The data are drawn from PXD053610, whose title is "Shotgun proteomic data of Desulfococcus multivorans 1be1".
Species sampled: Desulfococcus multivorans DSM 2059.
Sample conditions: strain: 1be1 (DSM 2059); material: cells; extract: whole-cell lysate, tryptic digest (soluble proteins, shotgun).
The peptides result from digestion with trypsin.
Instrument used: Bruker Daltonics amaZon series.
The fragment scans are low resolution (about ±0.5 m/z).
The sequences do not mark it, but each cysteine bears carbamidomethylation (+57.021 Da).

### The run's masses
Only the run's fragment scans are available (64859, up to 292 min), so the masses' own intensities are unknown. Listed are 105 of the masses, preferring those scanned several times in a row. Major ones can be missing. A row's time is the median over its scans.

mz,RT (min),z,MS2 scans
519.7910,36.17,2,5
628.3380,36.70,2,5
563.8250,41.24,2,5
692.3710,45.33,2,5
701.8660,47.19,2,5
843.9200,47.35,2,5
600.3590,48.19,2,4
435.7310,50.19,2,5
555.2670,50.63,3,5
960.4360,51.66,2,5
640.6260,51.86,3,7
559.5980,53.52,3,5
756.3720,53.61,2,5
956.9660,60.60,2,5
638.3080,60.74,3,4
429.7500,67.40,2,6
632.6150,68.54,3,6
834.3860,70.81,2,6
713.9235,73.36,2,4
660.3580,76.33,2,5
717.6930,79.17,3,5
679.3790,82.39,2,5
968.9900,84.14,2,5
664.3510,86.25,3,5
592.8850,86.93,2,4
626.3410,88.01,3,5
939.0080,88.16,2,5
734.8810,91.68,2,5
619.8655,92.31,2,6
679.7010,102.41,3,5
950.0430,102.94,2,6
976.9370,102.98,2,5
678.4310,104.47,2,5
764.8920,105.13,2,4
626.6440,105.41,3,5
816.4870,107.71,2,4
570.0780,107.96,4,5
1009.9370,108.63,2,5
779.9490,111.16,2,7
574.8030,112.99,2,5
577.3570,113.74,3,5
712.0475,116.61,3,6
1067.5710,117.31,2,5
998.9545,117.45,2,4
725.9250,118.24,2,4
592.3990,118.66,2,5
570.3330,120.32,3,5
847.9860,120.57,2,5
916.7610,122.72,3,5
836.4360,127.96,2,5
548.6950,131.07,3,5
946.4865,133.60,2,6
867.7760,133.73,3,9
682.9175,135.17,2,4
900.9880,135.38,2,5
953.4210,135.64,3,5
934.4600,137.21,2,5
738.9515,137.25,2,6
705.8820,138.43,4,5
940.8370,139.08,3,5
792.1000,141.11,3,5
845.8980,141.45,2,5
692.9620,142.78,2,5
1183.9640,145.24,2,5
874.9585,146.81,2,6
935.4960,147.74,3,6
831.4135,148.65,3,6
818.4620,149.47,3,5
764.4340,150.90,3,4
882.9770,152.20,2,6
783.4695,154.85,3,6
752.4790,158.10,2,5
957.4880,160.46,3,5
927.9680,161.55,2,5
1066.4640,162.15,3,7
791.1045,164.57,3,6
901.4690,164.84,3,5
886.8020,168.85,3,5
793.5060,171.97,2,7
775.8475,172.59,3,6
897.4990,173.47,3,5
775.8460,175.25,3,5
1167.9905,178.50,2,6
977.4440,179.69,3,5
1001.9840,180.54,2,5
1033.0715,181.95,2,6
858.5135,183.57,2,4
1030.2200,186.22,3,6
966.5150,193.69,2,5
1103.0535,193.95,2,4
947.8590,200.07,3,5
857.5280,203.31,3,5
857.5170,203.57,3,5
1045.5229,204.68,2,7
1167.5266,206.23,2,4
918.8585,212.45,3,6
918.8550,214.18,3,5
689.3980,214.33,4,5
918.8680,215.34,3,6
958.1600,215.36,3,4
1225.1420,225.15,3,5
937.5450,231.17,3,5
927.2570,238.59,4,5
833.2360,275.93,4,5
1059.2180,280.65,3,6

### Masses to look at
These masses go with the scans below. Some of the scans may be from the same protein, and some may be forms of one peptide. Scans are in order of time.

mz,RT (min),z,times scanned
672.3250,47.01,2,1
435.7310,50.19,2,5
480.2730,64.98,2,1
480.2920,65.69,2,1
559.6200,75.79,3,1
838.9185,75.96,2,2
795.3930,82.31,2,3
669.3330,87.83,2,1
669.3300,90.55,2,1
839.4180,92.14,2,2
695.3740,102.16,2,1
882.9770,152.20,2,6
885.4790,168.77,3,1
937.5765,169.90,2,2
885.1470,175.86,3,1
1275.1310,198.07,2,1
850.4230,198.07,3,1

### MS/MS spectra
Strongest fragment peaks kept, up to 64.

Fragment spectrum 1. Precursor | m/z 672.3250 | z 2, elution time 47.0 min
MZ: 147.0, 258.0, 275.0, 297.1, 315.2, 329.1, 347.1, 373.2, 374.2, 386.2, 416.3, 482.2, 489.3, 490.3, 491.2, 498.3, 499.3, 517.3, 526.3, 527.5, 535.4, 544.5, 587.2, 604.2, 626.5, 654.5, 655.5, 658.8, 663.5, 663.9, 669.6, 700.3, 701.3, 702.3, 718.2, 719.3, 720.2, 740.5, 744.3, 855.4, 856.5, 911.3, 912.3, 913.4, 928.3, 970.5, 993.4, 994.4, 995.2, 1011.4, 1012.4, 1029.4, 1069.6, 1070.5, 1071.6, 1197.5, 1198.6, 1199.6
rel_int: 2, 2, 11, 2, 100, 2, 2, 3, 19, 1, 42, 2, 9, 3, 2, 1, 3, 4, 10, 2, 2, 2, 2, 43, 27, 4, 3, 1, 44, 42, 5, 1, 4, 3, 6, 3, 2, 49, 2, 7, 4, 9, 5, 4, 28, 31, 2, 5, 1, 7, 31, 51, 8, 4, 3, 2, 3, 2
Labelled peaks:
- y3, 315.2
- y4, 416.3
- y6, 626.5
- y7, 740.5
- y8, 855.4
- y9, 970.5
- y10, 1069.6
- y10++, 535.4
- b2, 275.0
- b3, 374.2
- b4, 489.3
- b5, 604.2
- b6, 718.2
- b8, 928.3
- b9, 1029.4
- b11, 1197.5
- y10-H2O++, 526.3
- b5-NH3, 587.2
- b6-H2O, 700.3
- b6-NH3, 701.3
- b8-NH3, 911.3
- b9-H2O, 1011.4
- b9-NH3, 1012.4
- prec-H2O++, 663.5
- b4 isotope, 490.3
- b6 isotope, 719.3
- y8 isotope, 856.5
- b8-NH3 isotope, 912.3
- y10 isotope, 1070.5
Putative peptide: CNVDDNPITPAK
Confidence in the match: secure
Protein: Thioredoxin (dsmv_1603, S7U0U7)

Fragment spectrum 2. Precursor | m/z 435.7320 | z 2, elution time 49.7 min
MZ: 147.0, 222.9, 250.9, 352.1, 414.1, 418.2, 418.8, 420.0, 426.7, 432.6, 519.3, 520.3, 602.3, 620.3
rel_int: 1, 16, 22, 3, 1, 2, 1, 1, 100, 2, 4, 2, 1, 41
Labelled peaks:
- y4, 519.3
- y5, 620.3
- b2, 250.9
- b3, 352.1
- a2, 222.9
- prec-H2O++, 426.7
Putative peptide: SYTSVWK
Confidence in the match: probable
Protein: Electron transfer flavoprotein alpha/beta-subunit (dsmv_3831, S7U3P5)

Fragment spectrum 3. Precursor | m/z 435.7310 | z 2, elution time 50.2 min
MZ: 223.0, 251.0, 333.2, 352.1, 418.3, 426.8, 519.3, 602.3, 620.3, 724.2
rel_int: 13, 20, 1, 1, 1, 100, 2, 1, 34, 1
The same precursor as scan 2. Recurring here: scan 2's b2, b3, y4 and y5.
Labelled peaks:
- y2, 333.2
- y4, 519.3
- y5, 620.3
- b2, 251.0
- b3, 352.1
- y5-H2O, 602.3
- a2, 223.0
- prec-H2O++, 426.8
Putative peptide: SYTSVWK
Confidence in the match: probable
Protein: Electron transfer flavoprotein alpha/beta-subunit (dsmv_3831, S7U3P5)

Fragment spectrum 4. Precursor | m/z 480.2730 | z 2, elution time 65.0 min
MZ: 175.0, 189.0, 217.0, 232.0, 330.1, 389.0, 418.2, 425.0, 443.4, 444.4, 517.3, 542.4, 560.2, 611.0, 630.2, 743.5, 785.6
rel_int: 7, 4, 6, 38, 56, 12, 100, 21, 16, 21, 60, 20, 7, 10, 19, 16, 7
Labelled peaks:
- y1, 175.0
- y2, 232.0
- y4, 418.2
- y5, 517.3
- y6, 630.2
- y7, 743.5
- b2, 217.0
- b3, 330.1
- b4, 443.4
- b5, 542.4
- b8, 785.6
- a2, 189.0
Putative peptide: SEILVSVGR
Confidence in the match: secure
Protein: Electron transfer flavoprotein alpha/beta-subunit (dsmv_3831, S7U3P5)

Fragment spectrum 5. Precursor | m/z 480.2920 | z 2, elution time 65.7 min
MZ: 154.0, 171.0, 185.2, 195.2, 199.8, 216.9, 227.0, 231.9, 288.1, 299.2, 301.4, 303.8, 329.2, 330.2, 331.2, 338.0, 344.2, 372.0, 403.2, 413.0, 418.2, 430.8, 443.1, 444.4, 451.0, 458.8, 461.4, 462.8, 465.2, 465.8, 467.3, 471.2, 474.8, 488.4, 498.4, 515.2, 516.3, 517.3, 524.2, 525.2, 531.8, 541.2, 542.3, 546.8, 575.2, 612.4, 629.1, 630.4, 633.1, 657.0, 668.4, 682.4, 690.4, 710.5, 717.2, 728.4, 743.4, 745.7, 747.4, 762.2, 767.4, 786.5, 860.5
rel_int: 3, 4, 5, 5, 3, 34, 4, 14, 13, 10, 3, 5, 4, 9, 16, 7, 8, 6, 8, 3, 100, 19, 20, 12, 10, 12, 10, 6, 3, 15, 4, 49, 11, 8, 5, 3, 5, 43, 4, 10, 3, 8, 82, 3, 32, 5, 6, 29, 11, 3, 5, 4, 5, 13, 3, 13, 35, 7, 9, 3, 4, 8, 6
The same precursor as scan 4. Shared peaks include that scan's b2, b3, b4, b5, y4, y5, y6 and y7.
Labelled peaks:
- y3, 331.2
- y4, 418.2
- y5, 517.3
- y6, 630.4
- y7, 743.4
- b2, 216.9
- b3, 330.2
- b4, 443.1
- b5, 542.3
- b7, 728.4
- y6-H2O, 612.4
- b5-H2O, 524.2
- b8-H2O, 767.4
- prec-H2O++, 471.2
Putative peptide: SEILVSVGR
Confidence in the match: secure
Protein: Electron transfer flavoprotein alpha/beta-subunit (dsmv_3831, S7U3P5)

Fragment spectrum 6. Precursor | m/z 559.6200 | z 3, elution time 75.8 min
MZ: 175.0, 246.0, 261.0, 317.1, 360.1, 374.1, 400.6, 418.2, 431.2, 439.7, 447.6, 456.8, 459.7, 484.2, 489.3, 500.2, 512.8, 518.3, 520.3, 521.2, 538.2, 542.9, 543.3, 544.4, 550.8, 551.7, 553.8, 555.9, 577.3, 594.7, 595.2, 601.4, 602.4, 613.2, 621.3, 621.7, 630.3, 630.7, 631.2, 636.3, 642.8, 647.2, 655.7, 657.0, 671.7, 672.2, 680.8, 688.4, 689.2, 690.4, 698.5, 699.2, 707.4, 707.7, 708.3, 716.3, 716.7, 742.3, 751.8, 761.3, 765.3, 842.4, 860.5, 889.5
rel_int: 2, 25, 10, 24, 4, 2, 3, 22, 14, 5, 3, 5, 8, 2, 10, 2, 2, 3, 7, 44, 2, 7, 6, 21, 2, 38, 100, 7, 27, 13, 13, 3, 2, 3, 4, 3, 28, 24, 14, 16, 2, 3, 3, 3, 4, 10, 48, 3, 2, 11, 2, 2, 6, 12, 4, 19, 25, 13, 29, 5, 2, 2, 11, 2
Labelled peaks:
- y2, 246.0
- y3, 317.1
- y4, 418.2
- y5, 489.3
- y6, 636.3
- y7, 765.3
- y8++, 439.7
- b9++, 456.8
- b10++, 521.2
- b11++, 594.7
- b12++, 630.3
- b13++, 680.8
- b14++, 716.7
- b15++, 751.8
- b13-NH3++ or b13-H2O++, 672.2
- b14-NH3++ or b14-H2O++, 707.7
- prec-H2O+++, 553.8
Putative peptide: NGKPDDTALEFATAAR
Confidence in the match: secure
Protein: Electron transfer flavoprotein alpha/beta-subunit (dsmv_3831, S7U3P5)

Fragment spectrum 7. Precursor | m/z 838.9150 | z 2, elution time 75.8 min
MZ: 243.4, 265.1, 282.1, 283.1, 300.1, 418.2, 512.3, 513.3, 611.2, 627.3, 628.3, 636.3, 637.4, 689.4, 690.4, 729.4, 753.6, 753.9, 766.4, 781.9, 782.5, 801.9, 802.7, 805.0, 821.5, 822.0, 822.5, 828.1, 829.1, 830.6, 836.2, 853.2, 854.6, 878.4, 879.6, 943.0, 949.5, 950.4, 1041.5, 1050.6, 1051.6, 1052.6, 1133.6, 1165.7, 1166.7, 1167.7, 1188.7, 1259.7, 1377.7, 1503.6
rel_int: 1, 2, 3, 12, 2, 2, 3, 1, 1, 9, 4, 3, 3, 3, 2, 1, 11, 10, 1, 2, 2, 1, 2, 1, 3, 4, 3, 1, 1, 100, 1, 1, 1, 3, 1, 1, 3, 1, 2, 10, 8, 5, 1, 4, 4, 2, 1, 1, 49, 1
Labelled peaks:
- y6, 636.3
- y8, 878.4
- y9, 949.5
- y10, 1050.6
- y11, 1165.7
- y13, 1377.7
- y13++, 689.4
- y14++, 753.6
- b5, 512.3
- b6, 627.3
- b10, 1041.5
- b3-H2O, 282.1
- b3-NH3, 283.1
- b5 isotope, 513.3
- b6 isotope, 628.3
- y8 isotope, 879.6
- y9 isotope, 950.4
- y10 isotope, 1051.6
Putative peptide: NGKPDDTALEFATAAR
Confidence in the match: secure
Protein: Electron transfer flavoprotein alpha/beta-subunit (dsmv_3831, S7U3P5)

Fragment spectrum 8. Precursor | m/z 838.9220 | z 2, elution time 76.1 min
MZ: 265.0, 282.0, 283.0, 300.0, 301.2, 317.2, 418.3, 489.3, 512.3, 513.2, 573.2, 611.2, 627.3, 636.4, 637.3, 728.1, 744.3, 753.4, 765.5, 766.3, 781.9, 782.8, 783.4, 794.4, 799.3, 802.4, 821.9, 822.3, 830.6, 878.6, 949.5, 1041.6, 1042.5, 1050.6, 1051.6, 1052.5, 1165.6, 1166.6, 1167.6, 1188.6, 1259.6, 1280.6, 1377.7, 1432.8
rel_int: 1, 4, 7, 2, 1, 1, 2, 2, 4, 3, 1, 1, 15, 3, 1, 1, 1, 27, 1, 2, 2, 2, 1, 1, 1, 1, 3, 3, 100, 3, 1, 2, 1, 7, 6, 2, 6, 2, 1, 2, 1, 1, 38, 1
The same neutral mass as scan 6, at another charge and at about the same time. Recurring here: scan 6's y4, y6 and y7.
Labelled peaks:
- y4, 418.3
- y6, 636.4
- y7, 765.5
- y8, 878.6
- y10, 1050.6
- y11, 1165.6
- y13, 1377.7
- y14++, 753.4
- y15++, 781.9
- b5, 512.3
- b6, 627.3
- b10, 1041.6
- b11, 1188.6
- b12, 1259.6
- y6 isotope, 637.3
- b10 isotope, 1042.5
- y10 isotope, 1051.6
- y11 isotope, 1166.6
Putative peptide: NGKPDDTALEFATAAR
Confidence in the match: secure
Protein: Electron transfer flavoprotein alpha/beta-subunit (dsmv_3831, S7U3P5)

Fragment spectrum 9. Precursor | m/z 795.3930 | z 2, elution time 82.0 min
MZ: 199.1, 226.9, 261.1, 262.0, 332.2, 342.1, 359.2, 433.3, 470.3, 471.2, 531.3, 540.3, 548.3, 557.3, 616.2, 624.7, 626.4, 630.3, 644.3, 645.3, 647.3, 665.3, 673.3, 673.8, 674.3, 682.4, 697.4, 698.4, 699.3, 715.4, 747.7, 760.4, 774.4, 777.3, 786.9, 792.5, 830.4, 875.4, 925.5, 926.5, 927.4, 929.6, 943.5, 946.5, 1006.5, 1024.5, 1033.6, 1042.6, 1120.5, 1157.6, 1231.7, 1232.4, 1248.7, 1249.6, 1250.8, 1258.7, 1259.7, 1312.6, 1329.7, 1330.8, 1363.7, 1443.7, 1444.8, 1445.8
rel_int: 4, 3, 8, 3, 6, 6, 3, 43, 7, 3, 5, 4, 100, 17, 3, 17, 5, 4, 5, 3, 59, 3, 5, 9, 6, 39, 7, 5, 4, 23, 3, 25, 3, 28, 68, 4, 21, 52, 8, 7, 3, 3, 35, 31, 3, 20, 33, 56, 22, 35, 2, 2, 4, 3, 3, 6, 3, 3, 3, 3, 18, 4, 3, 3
Labelled peaks:
- y2, 261.1
- y3, 332.2
- y4, 433.3
- y5, 548.3
- y6, 647.3
- y7, 760.4
- y8, 875.4
- y9, 946.5
- y10, 1033.6
- y11, 1120.5
- y12, 1248.7
- y12++, 624.7
- y13, 1363.7
- y13++, 682.4
- b3, 342.1
- b4, 470.3
- b5, 557.3
- b6, 644.3
- b7, 715.4
- b8, 830.4
- b9, 943.5
- b10, 1042.6
- b11, 1157.6
- b12, 1258.7
- b13, 1329.7
- b14, 1443.7
- y5-NH3, 531.3
- y6-NH3, 630.3
- y9-NH3, 929.6
- y12-NH3, 1231.7
- b5-NH3, 540.3
- b6-H2O, 626.4
- b7-H2O, 697.4
- b9-H2O, 925.5
- b10-H2O, 1024.5
- b13-NH3, 1312.6
- y12 isotope, 1249.6
- b12 isotope, 1259.7
- b13 isotope, 1330.8
- b14 isotope, 1444.8
Putative peptide: LLDQSSADIVDTANK
Confidence in the match: secure
Protein: Small ribosomal subunit protein uS10 (rpsJ, S7T9G3)

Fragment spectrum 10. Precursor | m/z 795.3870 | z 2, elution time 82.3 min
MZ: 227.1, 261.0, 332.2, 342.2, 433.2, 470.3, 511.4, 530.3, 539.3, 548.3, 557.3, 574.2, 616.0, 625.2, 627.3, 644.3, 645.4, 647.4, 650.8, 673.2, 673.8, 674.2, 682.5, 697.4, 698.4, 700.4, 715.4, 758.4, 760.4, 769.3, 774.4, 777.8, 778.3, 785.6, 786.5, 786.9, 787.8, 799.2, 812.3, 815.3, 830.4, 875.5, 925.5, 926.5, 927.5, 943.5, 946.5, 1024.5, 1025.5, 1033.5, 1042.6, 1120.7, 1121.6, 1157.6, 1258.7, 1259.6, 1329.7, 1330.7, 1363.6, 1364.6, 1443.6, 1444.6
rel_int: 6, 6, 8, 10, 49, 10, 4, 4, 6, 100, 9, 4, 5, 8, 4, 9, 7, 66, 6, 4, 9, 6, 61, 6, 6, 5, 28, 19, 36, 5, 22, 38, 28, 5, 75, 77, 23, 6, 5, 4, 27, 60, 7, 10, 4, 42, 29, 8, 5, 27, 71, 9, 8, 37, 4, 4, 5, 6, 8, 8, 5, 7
Same precursor as scan 9 and at about the same time. Shared peaks include scan 9's y6, y7, y8, y9, y10, y11, y13 and y13++.
Labelled peaks:
- y2, 261.0
- y3, 332.2
- y4, 433.2
- y5, 548.3
- y6, 647.4
- y7, 760.4
- y8, 875.5
- y9, 946.5
- y10, 1033.5
- y11, 1120.7
- y13, 1363.6
- y13++, 682.5
- b2, 227.1
- b3, 342.2
- b4, 470.3
- b5, 557.3
- b6, 644.3
- b7, 715.4
- b8, 830.4
- b9, 943.5
- b10, 1042.6
- b11, 1157.6
- b12, 1258.7
- b13, 1329.7
- b14, 1443.6
- y5-H2O, 530.3
- b5-H2O, 539.3
- b6-NH3, 627.3
- b7-H2O, 697.4
- b7-NH3, 698.4
- b8-H2O, 812.3
- b9-H2O, 925.5
- b9-NH3, 926.5
- b10-H2O, 1024.5
- prec-H2O++, 786.5
- b9-NH3 isotope, 927.5
- y13 isotope, 1364.6
Putative peptide: LLDQSSADIVDTANK
Confidence in the match: secure
Protein: Small ribosomal subunit protein uS10 (rpsJ, S7T9G3)

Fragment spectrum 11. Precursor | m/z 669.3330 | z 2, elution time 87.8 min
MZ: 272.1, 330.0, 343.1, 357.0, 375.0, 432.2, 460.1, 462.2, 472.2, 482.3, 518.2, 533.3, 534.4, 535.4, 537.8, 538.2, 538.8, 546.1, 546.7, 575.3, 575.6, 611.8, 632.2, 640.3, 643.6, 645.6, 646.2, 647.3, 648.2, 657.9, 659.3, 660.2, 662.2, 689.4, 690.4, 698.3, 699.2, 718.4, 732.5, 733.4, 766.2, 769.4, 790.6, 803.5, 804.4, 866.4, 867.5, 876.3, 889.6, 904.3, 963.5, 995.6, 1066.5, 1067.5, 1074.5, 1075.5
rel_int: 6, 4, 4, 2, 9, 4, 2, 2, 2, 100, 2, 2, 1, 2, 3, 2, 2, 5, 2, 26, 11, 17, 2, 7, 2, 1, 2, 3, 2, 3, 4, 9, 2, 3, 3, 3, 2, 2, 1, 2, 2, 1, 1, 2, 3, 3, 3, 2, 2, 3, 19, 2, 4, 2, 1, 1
Labelled peaks:
- y2, 272.1
- y3, 343.1
- y6, 640.3
- y9, 963.5
- y9++, 482.3
- y10++, 575.3
- b3, 375.0
- b6, 698.3
- b10, 1066.5
- b11++, 611.8
- prec-H2O++, 660.2
- b10 isotope, 1067.5
Putative peptide: GMWPPEPAEARP
Confidence in the match: secure
Protein: Carboxymuconolactone decarboxylase (dsmv_2690, S7TQD7)

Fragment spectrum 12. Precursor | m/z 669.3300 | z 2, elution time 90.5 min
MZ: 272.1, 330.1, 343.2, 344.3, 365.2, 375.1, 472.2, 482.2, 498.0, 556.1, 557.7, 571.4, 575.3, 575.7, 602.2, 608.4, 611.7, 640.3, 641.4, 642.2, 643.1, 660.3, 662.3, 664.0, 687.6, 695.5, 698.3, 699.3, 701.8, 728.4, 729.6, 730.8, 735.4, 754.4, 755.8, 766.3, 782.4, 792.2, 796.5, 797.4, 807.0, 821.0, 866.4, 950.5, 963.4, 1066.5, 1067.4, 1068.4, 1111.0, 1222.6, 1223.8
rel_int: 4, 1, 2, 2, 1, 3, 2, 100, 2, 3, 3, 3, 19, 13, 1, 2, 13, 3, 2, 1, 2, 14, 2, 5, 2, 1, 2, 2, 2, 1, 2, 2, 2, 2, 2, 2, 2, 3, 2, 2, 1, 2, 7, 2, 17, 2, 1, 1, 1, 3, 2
The same precursor as scan 11, but 3 min later. Recurring here: that scan's b6, b11++, y2, y3, y6, y9, y9++ and y10++.
Labelled peaks:
- y2, 272.1
- y3, 343.2
- y6, 640.3
- y9, 963.4
- y9++, 482.2
- y10++, 575.3
- b3, 375.1
- b6, 698.3
- b11, 1222.6
- b11++, 611.7
- prec-H2O++, 660.3
- b11 isotope, 1223.8
Putative peptide: GMWPPEPAEARP
Confidence in the match: secure
Protein: Carboxymuconolactone decarboxylase (dsmv_2690, S7TQD7)

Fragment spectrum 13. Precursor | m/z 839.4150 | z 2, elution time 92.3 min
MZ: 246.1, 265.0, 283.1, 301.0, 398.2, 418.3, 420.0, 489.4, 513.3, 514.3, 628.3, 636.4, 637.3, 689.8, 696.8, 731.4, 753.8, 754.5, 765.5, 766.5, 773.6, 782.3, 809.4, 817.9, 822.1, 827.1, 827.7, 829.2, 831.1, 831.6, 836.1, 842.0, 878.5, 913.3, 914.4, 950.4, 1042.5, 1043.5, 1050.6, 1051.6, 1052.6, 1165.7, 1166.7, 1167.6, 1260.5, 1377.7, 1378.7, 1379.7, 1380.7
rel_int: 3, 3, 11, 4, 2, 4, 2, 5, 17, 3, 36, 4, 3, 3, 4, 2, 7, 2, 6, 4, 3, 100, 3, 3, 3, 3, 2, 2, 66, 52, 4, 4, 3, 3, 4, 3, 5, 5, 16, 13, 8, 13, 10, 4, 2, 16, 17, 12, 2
Against scan 6, the neutral mass is about 0.98 Da heavier. Recurring here: that scan's y2, y4, y5, y6 and y7.
Labelled peaks:
- y2, 246.1
- y4, 418.3
- y5, 489.4
- y6, 636.4
- y7, 765.5
- y8, 878.5
- y10, 1050.6
- y11, 1165.7
- y13, 1377.7
- b4, 398.2
- b5, 513.3
- b6, 628.3
- b9, 913.3
- b10, 1042.5
- b12, 1260.5
- b3-H2O, 283.1
- y15++ or b8-H2O, 782.3
- b5 isotope, 514.3
- y7 isotope, 766.5
- b10 isotope, 1043.5
- y10 isotope, 1051.6
- y11 isotope, 1166.7
- y13 isotope, 1378.7
Putative peptide: N[Deamidated]GKPDDTALEFATAAR
Confidence in the match: favoured
Protein: Electron transfer flavoprotein alpha/beta-subunit (dsmv_3831, S7U3P5), if the peptide is right

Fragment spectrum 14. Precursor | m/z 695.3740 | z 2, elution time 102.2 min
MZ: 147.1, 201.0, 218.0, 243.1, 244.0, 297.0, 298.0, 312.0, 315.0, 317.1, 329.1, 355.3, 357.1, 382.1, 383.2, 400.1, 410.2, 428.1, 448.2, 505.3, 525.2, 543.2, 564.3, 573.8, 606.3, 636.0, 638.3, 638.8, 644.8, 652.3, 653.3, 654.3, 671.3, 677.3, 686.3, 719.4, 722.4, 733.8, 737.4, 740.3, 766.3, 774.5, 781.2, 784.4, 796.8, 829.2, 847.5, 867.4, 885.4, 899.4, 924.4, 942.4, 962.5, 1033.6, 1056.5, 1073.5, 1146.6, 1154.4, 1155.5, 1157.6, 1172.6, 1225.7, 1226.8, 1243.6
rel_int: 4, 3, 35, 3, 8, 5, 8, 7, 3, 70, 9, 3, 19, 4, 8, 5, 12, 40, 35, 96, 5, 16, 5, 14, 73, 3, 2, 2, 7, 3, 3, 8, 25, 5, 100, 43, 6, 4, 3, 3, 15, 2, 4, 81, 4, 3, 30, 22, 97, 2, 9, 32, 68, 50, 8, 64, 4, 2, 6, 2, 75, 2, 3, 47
Labelled peaks:
- y1, 147.1
- y2, 218.0
- y3, 317.1
- y4, 448.2
- y5, 505.3
- y6, 606.3
- y7, 719.4
- y8, 847.5
- y9, 962.5
- y10, 1033.6
- y11, 1146.6
- y11++, 573.8
- y12++, 638.3
- b3, 244.0
- b4, 357.1
- b5, 428.1
- b6, 543.2
- b7, 671.3
- b8, 784.4
- b9, 885.4
- b10, 942.4
- b11, 1073.5
- b12, 1172.6
- b13, 1243.6
- b5-H2O, 410.2
- b6-H2O, 525.2
- b7-NH3, 654.3
- b8-H2O, 766.3
- b9-H2O, 867.4
- b10-H2O, 924.4
- b11-NH3, 1056.5
- b12-NH3, 1155.5
- b13-H2O, 1225.7
- a4, 329.1
- prec-H2O++, 686.3
Putative peptide: GGEIADQITGMVAK
Confidence in the match: secure
Protein: Thioredoxin (dsmv_1603, S7U0U7)

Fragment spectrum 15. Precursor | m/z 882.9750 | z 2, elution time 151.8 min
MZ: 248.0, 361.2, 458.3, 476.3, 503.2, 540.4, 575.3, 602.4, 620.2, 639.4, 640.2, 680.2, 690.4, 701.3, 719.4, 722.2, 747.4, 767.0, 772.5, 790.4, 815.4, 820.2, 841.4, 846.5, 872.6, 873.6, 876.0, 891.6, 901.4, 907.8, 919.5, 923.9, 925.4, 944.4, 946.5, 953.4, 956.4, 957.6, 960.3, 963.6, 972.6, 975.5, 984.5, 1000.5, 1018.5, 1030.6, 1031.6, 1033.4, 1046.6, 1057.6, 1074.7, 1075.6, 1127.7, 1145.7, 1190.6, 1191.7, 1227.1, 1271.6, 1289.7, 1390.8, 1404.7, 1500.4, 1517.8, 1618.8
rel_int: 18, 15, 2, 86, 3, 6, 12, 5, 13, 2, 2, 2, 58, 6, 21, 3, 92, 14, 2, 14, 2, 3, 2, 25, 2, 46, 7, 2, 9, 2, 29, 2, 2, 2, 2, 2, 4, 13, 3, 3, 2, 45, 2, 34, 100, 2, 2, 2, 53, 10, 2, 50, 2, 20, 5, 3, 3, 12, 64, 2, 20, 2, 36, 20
Labelled peaks:
- y2, 248.0
- y3, 361.2
- y4, 476.3
- y5, 575.3
- y6, 690.4
- y7, 747.4
- y8, 846.5
- y9, 975.5
- y10, 1046.6
- y11, 1145.7
- b5, 620.2
- b6, 719.4
- b7, 790.4
- b8, 919.5
- b9, 1018.5
- b10, 1075.6
- b11, 1190.6
- b12, 1289.7
- b13, 1404.7
- b14, 1517.8
- b15, 1618.8
- y4-H2O, 458.3
- y9-H2O, 957.6
- y11-H2O, 1127.7
- b5-H2O, 602.4
- b6-H2O, 701.3
- b7-H2O, 772.5
- b8-H2O, 901.4
- b9-H2O, 1000.5
- b10-H2O, 1057.6
- b12-H2O, 1271.6
- prec-H2O++, 873.6
- b11 isotope, 1191.7
Putative peptide: YLETLVAEVGDVDITK
Confidence in the match: secure
Protein: Electron transfer flavoprotein alpha/beta-subunit (dsmv_3831, S7U3P5)

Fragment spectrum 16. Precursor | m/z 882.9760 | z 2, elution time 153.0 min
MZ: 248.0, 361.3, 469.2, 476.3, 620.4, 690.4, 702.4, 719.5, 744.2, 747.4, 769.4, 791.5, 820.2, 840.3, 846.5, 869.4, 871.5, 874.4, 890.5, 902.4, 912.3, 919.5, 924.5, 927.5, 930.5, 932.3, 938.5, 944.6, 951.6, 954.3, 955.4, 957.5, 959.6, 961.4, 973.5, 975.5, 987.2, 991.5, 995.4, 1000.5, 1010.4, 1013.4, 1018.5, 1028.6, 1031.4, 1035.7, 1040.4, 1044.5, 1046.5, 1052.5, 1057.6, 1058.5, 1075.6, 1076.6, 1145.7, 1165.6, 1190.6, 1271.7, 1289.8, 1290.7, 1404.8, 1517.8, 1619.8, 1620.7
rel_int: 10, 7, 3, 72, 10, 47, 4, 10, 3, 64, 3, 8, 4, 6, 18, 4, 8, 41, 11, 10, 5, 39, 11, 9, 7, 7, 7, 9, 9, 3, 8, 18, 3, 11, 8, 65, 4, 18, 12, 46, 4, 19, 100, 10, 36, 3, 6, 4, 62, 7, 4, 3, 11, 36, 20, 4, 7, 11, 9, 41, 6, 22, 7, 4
Same precursor as scan 15. Recurring here: that scan's y3, y4, y6, y7, y8, y9, y10 and y11.
Labelled peaks:
- y3, 361.3
- y4, 476.3
- y6, 690.4
- y7, 747.4
- y8, 846.5
- y9, 975.5
- y10, 1046.5
- y11, 1145.7
- b5, 620.4
- b6, 719.5
- b8, 919.5
- b9, 1018.5
- b10, 1075.6
- b11, 1190.6
- b12, 1289.8
- b13, 1404.8
- b14, 1517.8
- y9-H2O, 957.5
- y10-H2O, 1028.6
- b6-NH3, 702.4
- b8-NH3, 902.4
- b9-H2O, 1000.5
- b10-H2O, 1057.6
- b12-H2O, 1271.7
- prec-H2O++, 874.4
- b10-H2O isotope, 1058.5
Putative peptide: YLETLVAEVGDVDITK
Confidence in the match: secure
Protein: Electron transfer flavoprotein alpha/beta-subunit (dsmv_3831, S7U3P5)

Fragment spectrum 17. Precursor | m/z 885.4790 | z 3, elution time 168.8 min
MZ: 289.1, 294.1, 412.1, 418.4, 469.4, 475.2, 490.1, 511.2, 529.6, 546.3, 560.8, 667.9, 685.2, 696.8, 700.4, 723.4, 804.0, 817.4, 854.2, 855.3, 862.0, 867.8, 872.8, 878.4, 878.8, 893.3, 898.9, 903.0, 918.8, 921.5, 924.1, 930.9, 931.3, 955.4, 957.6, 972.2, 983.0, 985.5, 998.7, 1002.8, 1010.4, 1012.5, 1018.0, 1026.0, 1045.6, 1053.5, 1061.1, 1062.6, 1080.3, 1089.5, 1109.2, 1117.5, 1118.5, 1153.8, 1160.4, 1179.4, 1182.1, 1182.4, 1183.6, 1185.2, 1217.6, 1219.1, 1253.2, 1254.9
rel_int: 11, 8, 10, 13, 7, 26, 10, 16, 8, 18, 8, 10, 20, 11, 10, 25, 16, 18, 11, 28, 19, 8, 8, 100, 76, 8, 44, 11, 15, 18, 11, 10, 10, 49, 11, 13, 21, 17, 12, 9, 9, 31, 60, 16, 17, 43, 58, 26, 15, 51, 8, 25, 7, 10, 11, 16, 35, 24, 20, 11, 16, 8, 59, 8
Labelled peaks:
- y3, 289.1
- y4, 418.4
- y5, 475.2
- y6, 546.3
- y9, 817.4
- y11, 1045.6
- y20++, 893.3
- b13++, 667.9
- b14++, 696.8
- b17++, 804.0
- b20++, 983.0
- b21++, 1018.0
- b22++, 1053.5
- b23++, 1089.5
- b24++, 1117.5
- b25++, 1182.1
- b27++, 1253.2
- b26++ or b12-H2O, 1217.6
- prec-H2O+++, 878.4
Putative peptide: KLDPNAEVIGVVVGSGADLEAAAGEAAK selected as M+3
Confidence in the match: secure
Protein: Electron transfer flavoprotein alpha/beta-subunit (dsmv_3831, S7U3P5)

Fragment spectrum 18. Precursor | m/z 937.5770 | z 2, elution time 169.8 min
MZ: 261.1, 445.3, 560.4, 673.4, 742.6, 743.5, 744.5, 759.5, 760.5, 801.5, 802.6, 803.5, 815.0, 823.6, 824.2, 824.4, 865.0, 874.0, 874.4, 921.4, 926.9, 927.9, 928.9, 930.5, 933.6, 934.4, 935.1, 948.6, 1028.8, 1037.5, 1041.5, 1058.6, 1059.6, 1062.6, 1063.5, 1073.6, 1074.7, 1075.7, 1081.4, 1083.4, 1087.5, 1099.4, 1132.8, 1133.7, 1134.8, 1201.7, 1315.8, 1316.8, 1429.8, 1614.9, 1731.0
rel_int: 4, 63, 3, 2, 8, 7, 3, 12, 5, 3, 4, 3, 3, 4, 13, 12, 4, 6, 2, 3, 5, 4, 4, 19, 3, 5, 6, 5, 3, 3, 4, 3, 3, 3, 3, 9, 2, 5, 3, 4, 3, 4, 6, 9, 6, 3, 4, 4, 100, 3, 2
Labelled peaks: no ion series assigned
Putative peptide: unknown

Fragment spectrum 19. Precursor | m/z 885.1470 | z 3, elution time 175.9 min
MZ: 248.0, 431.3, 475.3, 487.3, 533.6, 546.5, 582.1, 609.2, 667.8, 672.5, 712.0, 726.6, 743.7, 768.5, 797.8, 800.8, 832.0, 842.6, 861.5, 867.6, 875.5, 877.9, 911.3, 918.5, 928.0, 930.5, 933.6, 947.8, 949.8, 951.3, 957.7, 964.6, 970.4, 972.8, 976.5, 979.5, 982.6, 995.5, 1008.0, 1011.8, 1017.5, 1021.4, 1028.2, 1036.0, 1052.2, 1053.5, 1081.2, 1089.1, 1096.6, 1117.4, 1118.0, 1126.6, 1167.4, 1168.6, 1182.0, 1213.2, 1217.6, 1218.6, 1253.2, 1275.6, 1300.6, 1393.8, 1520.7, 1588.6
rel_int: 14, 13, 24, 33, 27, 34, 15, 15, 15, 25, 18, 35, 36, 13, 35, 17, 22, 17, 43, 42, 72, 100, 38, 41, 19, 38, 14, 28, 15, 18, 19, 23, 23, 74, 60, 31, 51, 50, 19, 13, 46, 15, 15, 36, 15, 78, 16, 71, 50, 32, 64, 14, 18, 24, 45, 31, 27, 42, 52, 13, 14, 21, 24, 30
Labelled peaks:
- y5, 475.3
- y6, 546.5
- y10, 930.5
- b8, 867.6
- b18++, 861.5
- b19++, 918.5
- b20++, 982.6
- b22++, 1053.5
- b23++, 1089.1
- b24++, 1118.0
- b25++, 1182.0
- b27++, 1253.2
- y15-NH3, 1300.6
- y21-H2O++, 933.6
- b7 or b16++, 768.5
- b26++ or b12-H2O, 1217.6
Putative peptide: KLDPNAEVIGVVVGSGADLEAAAGEAAK selected as M+2
Confidence in the match: probable
Protein: Electron transfer flavoprotein alpha/beta-subunit (dsmv_3831, S7U3P5)

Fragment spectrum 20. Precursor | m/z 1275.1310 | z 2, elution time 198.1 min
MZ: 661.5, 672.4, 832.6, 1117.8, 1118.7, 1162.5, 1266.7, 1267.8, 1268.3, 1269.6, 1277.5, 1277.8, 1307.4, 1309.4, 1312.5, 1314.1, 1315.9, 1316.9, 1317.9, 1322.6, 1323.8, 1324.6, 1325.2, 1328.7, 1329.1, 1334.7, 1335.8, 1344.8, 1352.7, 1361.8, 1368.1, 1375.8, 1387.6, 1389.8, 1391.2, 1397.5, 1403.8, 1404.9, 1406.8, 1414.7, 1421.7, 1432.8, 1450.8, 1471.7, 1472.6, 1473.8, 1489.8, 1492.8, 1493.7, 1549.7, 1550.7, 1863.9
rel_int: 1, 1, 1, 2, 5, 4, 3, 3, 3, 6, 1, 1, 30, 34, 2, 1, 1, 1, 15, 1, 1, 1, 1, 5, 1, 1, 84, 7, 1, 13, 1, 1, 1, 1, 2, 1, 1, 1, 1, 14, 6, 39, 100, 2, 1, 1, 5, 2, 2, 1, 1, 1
Labelled peaks:
- y8, 832.6
- y13, 1335.8
- y14, 1450.8
- b12, 1361.8
- b13, 1432.8
- b14, 1489.8
- y13-H2O, 1317.9
- b12-NH3, 1344.8
- b13-H2O, 1414.7
Putative peptide: LDSPYLPDVVDFAGLDGDTLTAVR
Confidence in the match: probable
Protein: Electron transfer flavoprotein alpha/beta-subunit (dsmv_3831, S7U3P5)

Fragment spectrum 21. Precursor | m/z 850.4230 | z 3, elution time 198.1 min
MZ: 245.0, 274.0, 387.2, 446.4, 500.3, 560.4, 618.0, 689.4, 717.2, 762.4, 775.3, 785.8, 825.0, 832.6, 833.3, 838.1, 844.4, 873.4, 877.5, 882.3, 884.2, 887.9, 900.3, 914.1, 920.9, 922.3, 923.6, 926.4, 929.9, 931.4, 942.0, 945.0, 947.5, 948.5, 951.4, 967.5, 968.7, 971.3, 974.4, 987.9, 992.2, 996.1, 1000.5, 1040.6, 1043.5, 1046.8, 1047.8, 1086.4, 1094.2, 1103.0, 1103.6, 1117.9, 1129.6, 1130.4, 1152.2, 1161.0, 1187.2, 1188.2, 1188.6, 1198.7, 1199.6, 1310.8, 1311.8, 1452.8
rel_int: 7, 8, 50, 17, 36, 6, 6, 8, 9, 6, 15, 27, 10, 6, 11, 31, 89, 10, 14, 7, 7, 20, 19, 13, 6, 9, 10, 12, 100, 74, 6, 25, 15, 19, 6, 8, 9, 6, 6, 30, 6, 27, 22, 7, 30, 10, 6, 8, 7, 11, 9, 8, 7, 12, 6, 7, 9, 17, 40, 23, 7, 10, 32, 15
Labelled peaks:
- y2, 274.0
- y4, 446.4
- y8, 832.6
- y9, 947.5
- y12, 1188.6
- y16++, 825.0
- y17++, 882.3
- y18++, 931.4
- y19++, 987.9
- y21++, 1117.9
- y22++, 1161.0
- b6, 689.4
- b9, 1000.5
- b17++, 887.9
- b19++, 996.1
- b21++, 1103.0
- b23++, 1188.2
- y22-H2O++, 1152.2
- b21-H2O++, 1094.2
- b22-H2O++, 1129.6
- b13++ or y14-H2O++, 717.2
- y7 or y15++, 775.3
- a8 or y17-H2O++, 873.4
- b20-H2O++ or y10-NH3, 1043.5
- prec-H2O+++, 844.4
Putative peptide: LDSPYLPDVVDFAGLDGDTLTAVR
Confidence in the match: secure
Protein: Electron transfer flavoprotein alpha/beta-subunit (dsmv_3831, S7U3P5)

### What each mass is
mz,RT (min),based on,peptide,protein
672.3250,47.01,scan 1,CNVDDNPITPAK,Thioredoxin (S7U0U7)
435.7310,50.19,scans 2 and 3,SYTSVWK,Electron transfer flavoprotein alpha/beta-subunit (S7U3P5)
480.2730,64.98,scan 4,SEILVSVGR,Electron transfer flavoprotein alpha/beta-subunit (S7U3P5)
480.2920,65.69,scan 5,SEILVSVGR,Electron transfer flavoprotein alpha/beta-subunit (S7U3P5)
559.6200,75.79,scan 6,NGKPDDTALEFATAAR,Electron transfer flavoprotein alpha/beta-subunit (S7U3P5)
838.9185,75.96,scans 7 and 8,NGKPDDTALEFATAAR,Electron transfer flavoprotein alpha/beta-subunit (S7U3P5)
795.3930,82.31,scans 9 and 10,LLDQSSADIVDTANK,rpsJ
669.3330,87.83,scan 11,GMWPPEPAEARP,Carboxymuconolactone decarboxylase (S7TQD7)
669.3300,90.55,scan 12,GMWPPEPAEARP,Carboxymuconolactone decarboxylase (S7TQD7)
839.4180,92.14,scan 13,N[Deamidated]GKPDDTALEFATAAR (uncertain),"Electron transfer flavoprotein alpha/beta-subunit (S7U3P5), if the peptide is right"
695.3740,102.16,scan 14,GGEIADQITGMVAK,Thioredoxin (S7U0U7)
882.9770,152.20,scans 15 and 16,YLETLVAEVGDVDITK,Electron transfer flavoprotein alpha/beta-subunit (S7U3P5)
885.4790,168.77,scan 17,KLDPNAEVIGVVVGSGADLEAAAGEAAK selected as M+3,Electron transfer flavoprotein alpha/beta-subunit (S7U3P5)
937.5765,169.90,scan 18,no label,-
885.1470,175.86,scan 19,KLDPNAEVIGVVVGSGADLEAAAGEAAK selected as M+2,Electron transfer flavoprotein alpha/beta-subunit (S7U3P5)
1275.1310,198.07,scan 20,LDSPYLPDVVDFAGLDGDTLTAVR,Electron transfer flavoprotein alpha/beta-subunit (S7U3P5)
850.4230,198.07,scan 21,LDSPYLPDVVDFAGLDGDTLTAVR,Electron transfer flavoprotein alpha/beta-subunit (S7U3P5)

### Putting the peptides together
- Scans 1 and 14: 2 peptides of Thioredoxin (dsmv_1603, S7U0U7). These scans cover residues 59-70 and 84-97 of its 108 residues.
- Scans 2, 3, 4, 5, 6, 7, 8, 15, 16, 17, 19, 20 and 21: 6 peptides of Electron transfer flavoprotein alpha/beta-subunit (dsmv_3831, S7U3P5). These scans cover residues 13-63, 110-133 and 189-213 of its 221 residues. Scan 13 may belong here too.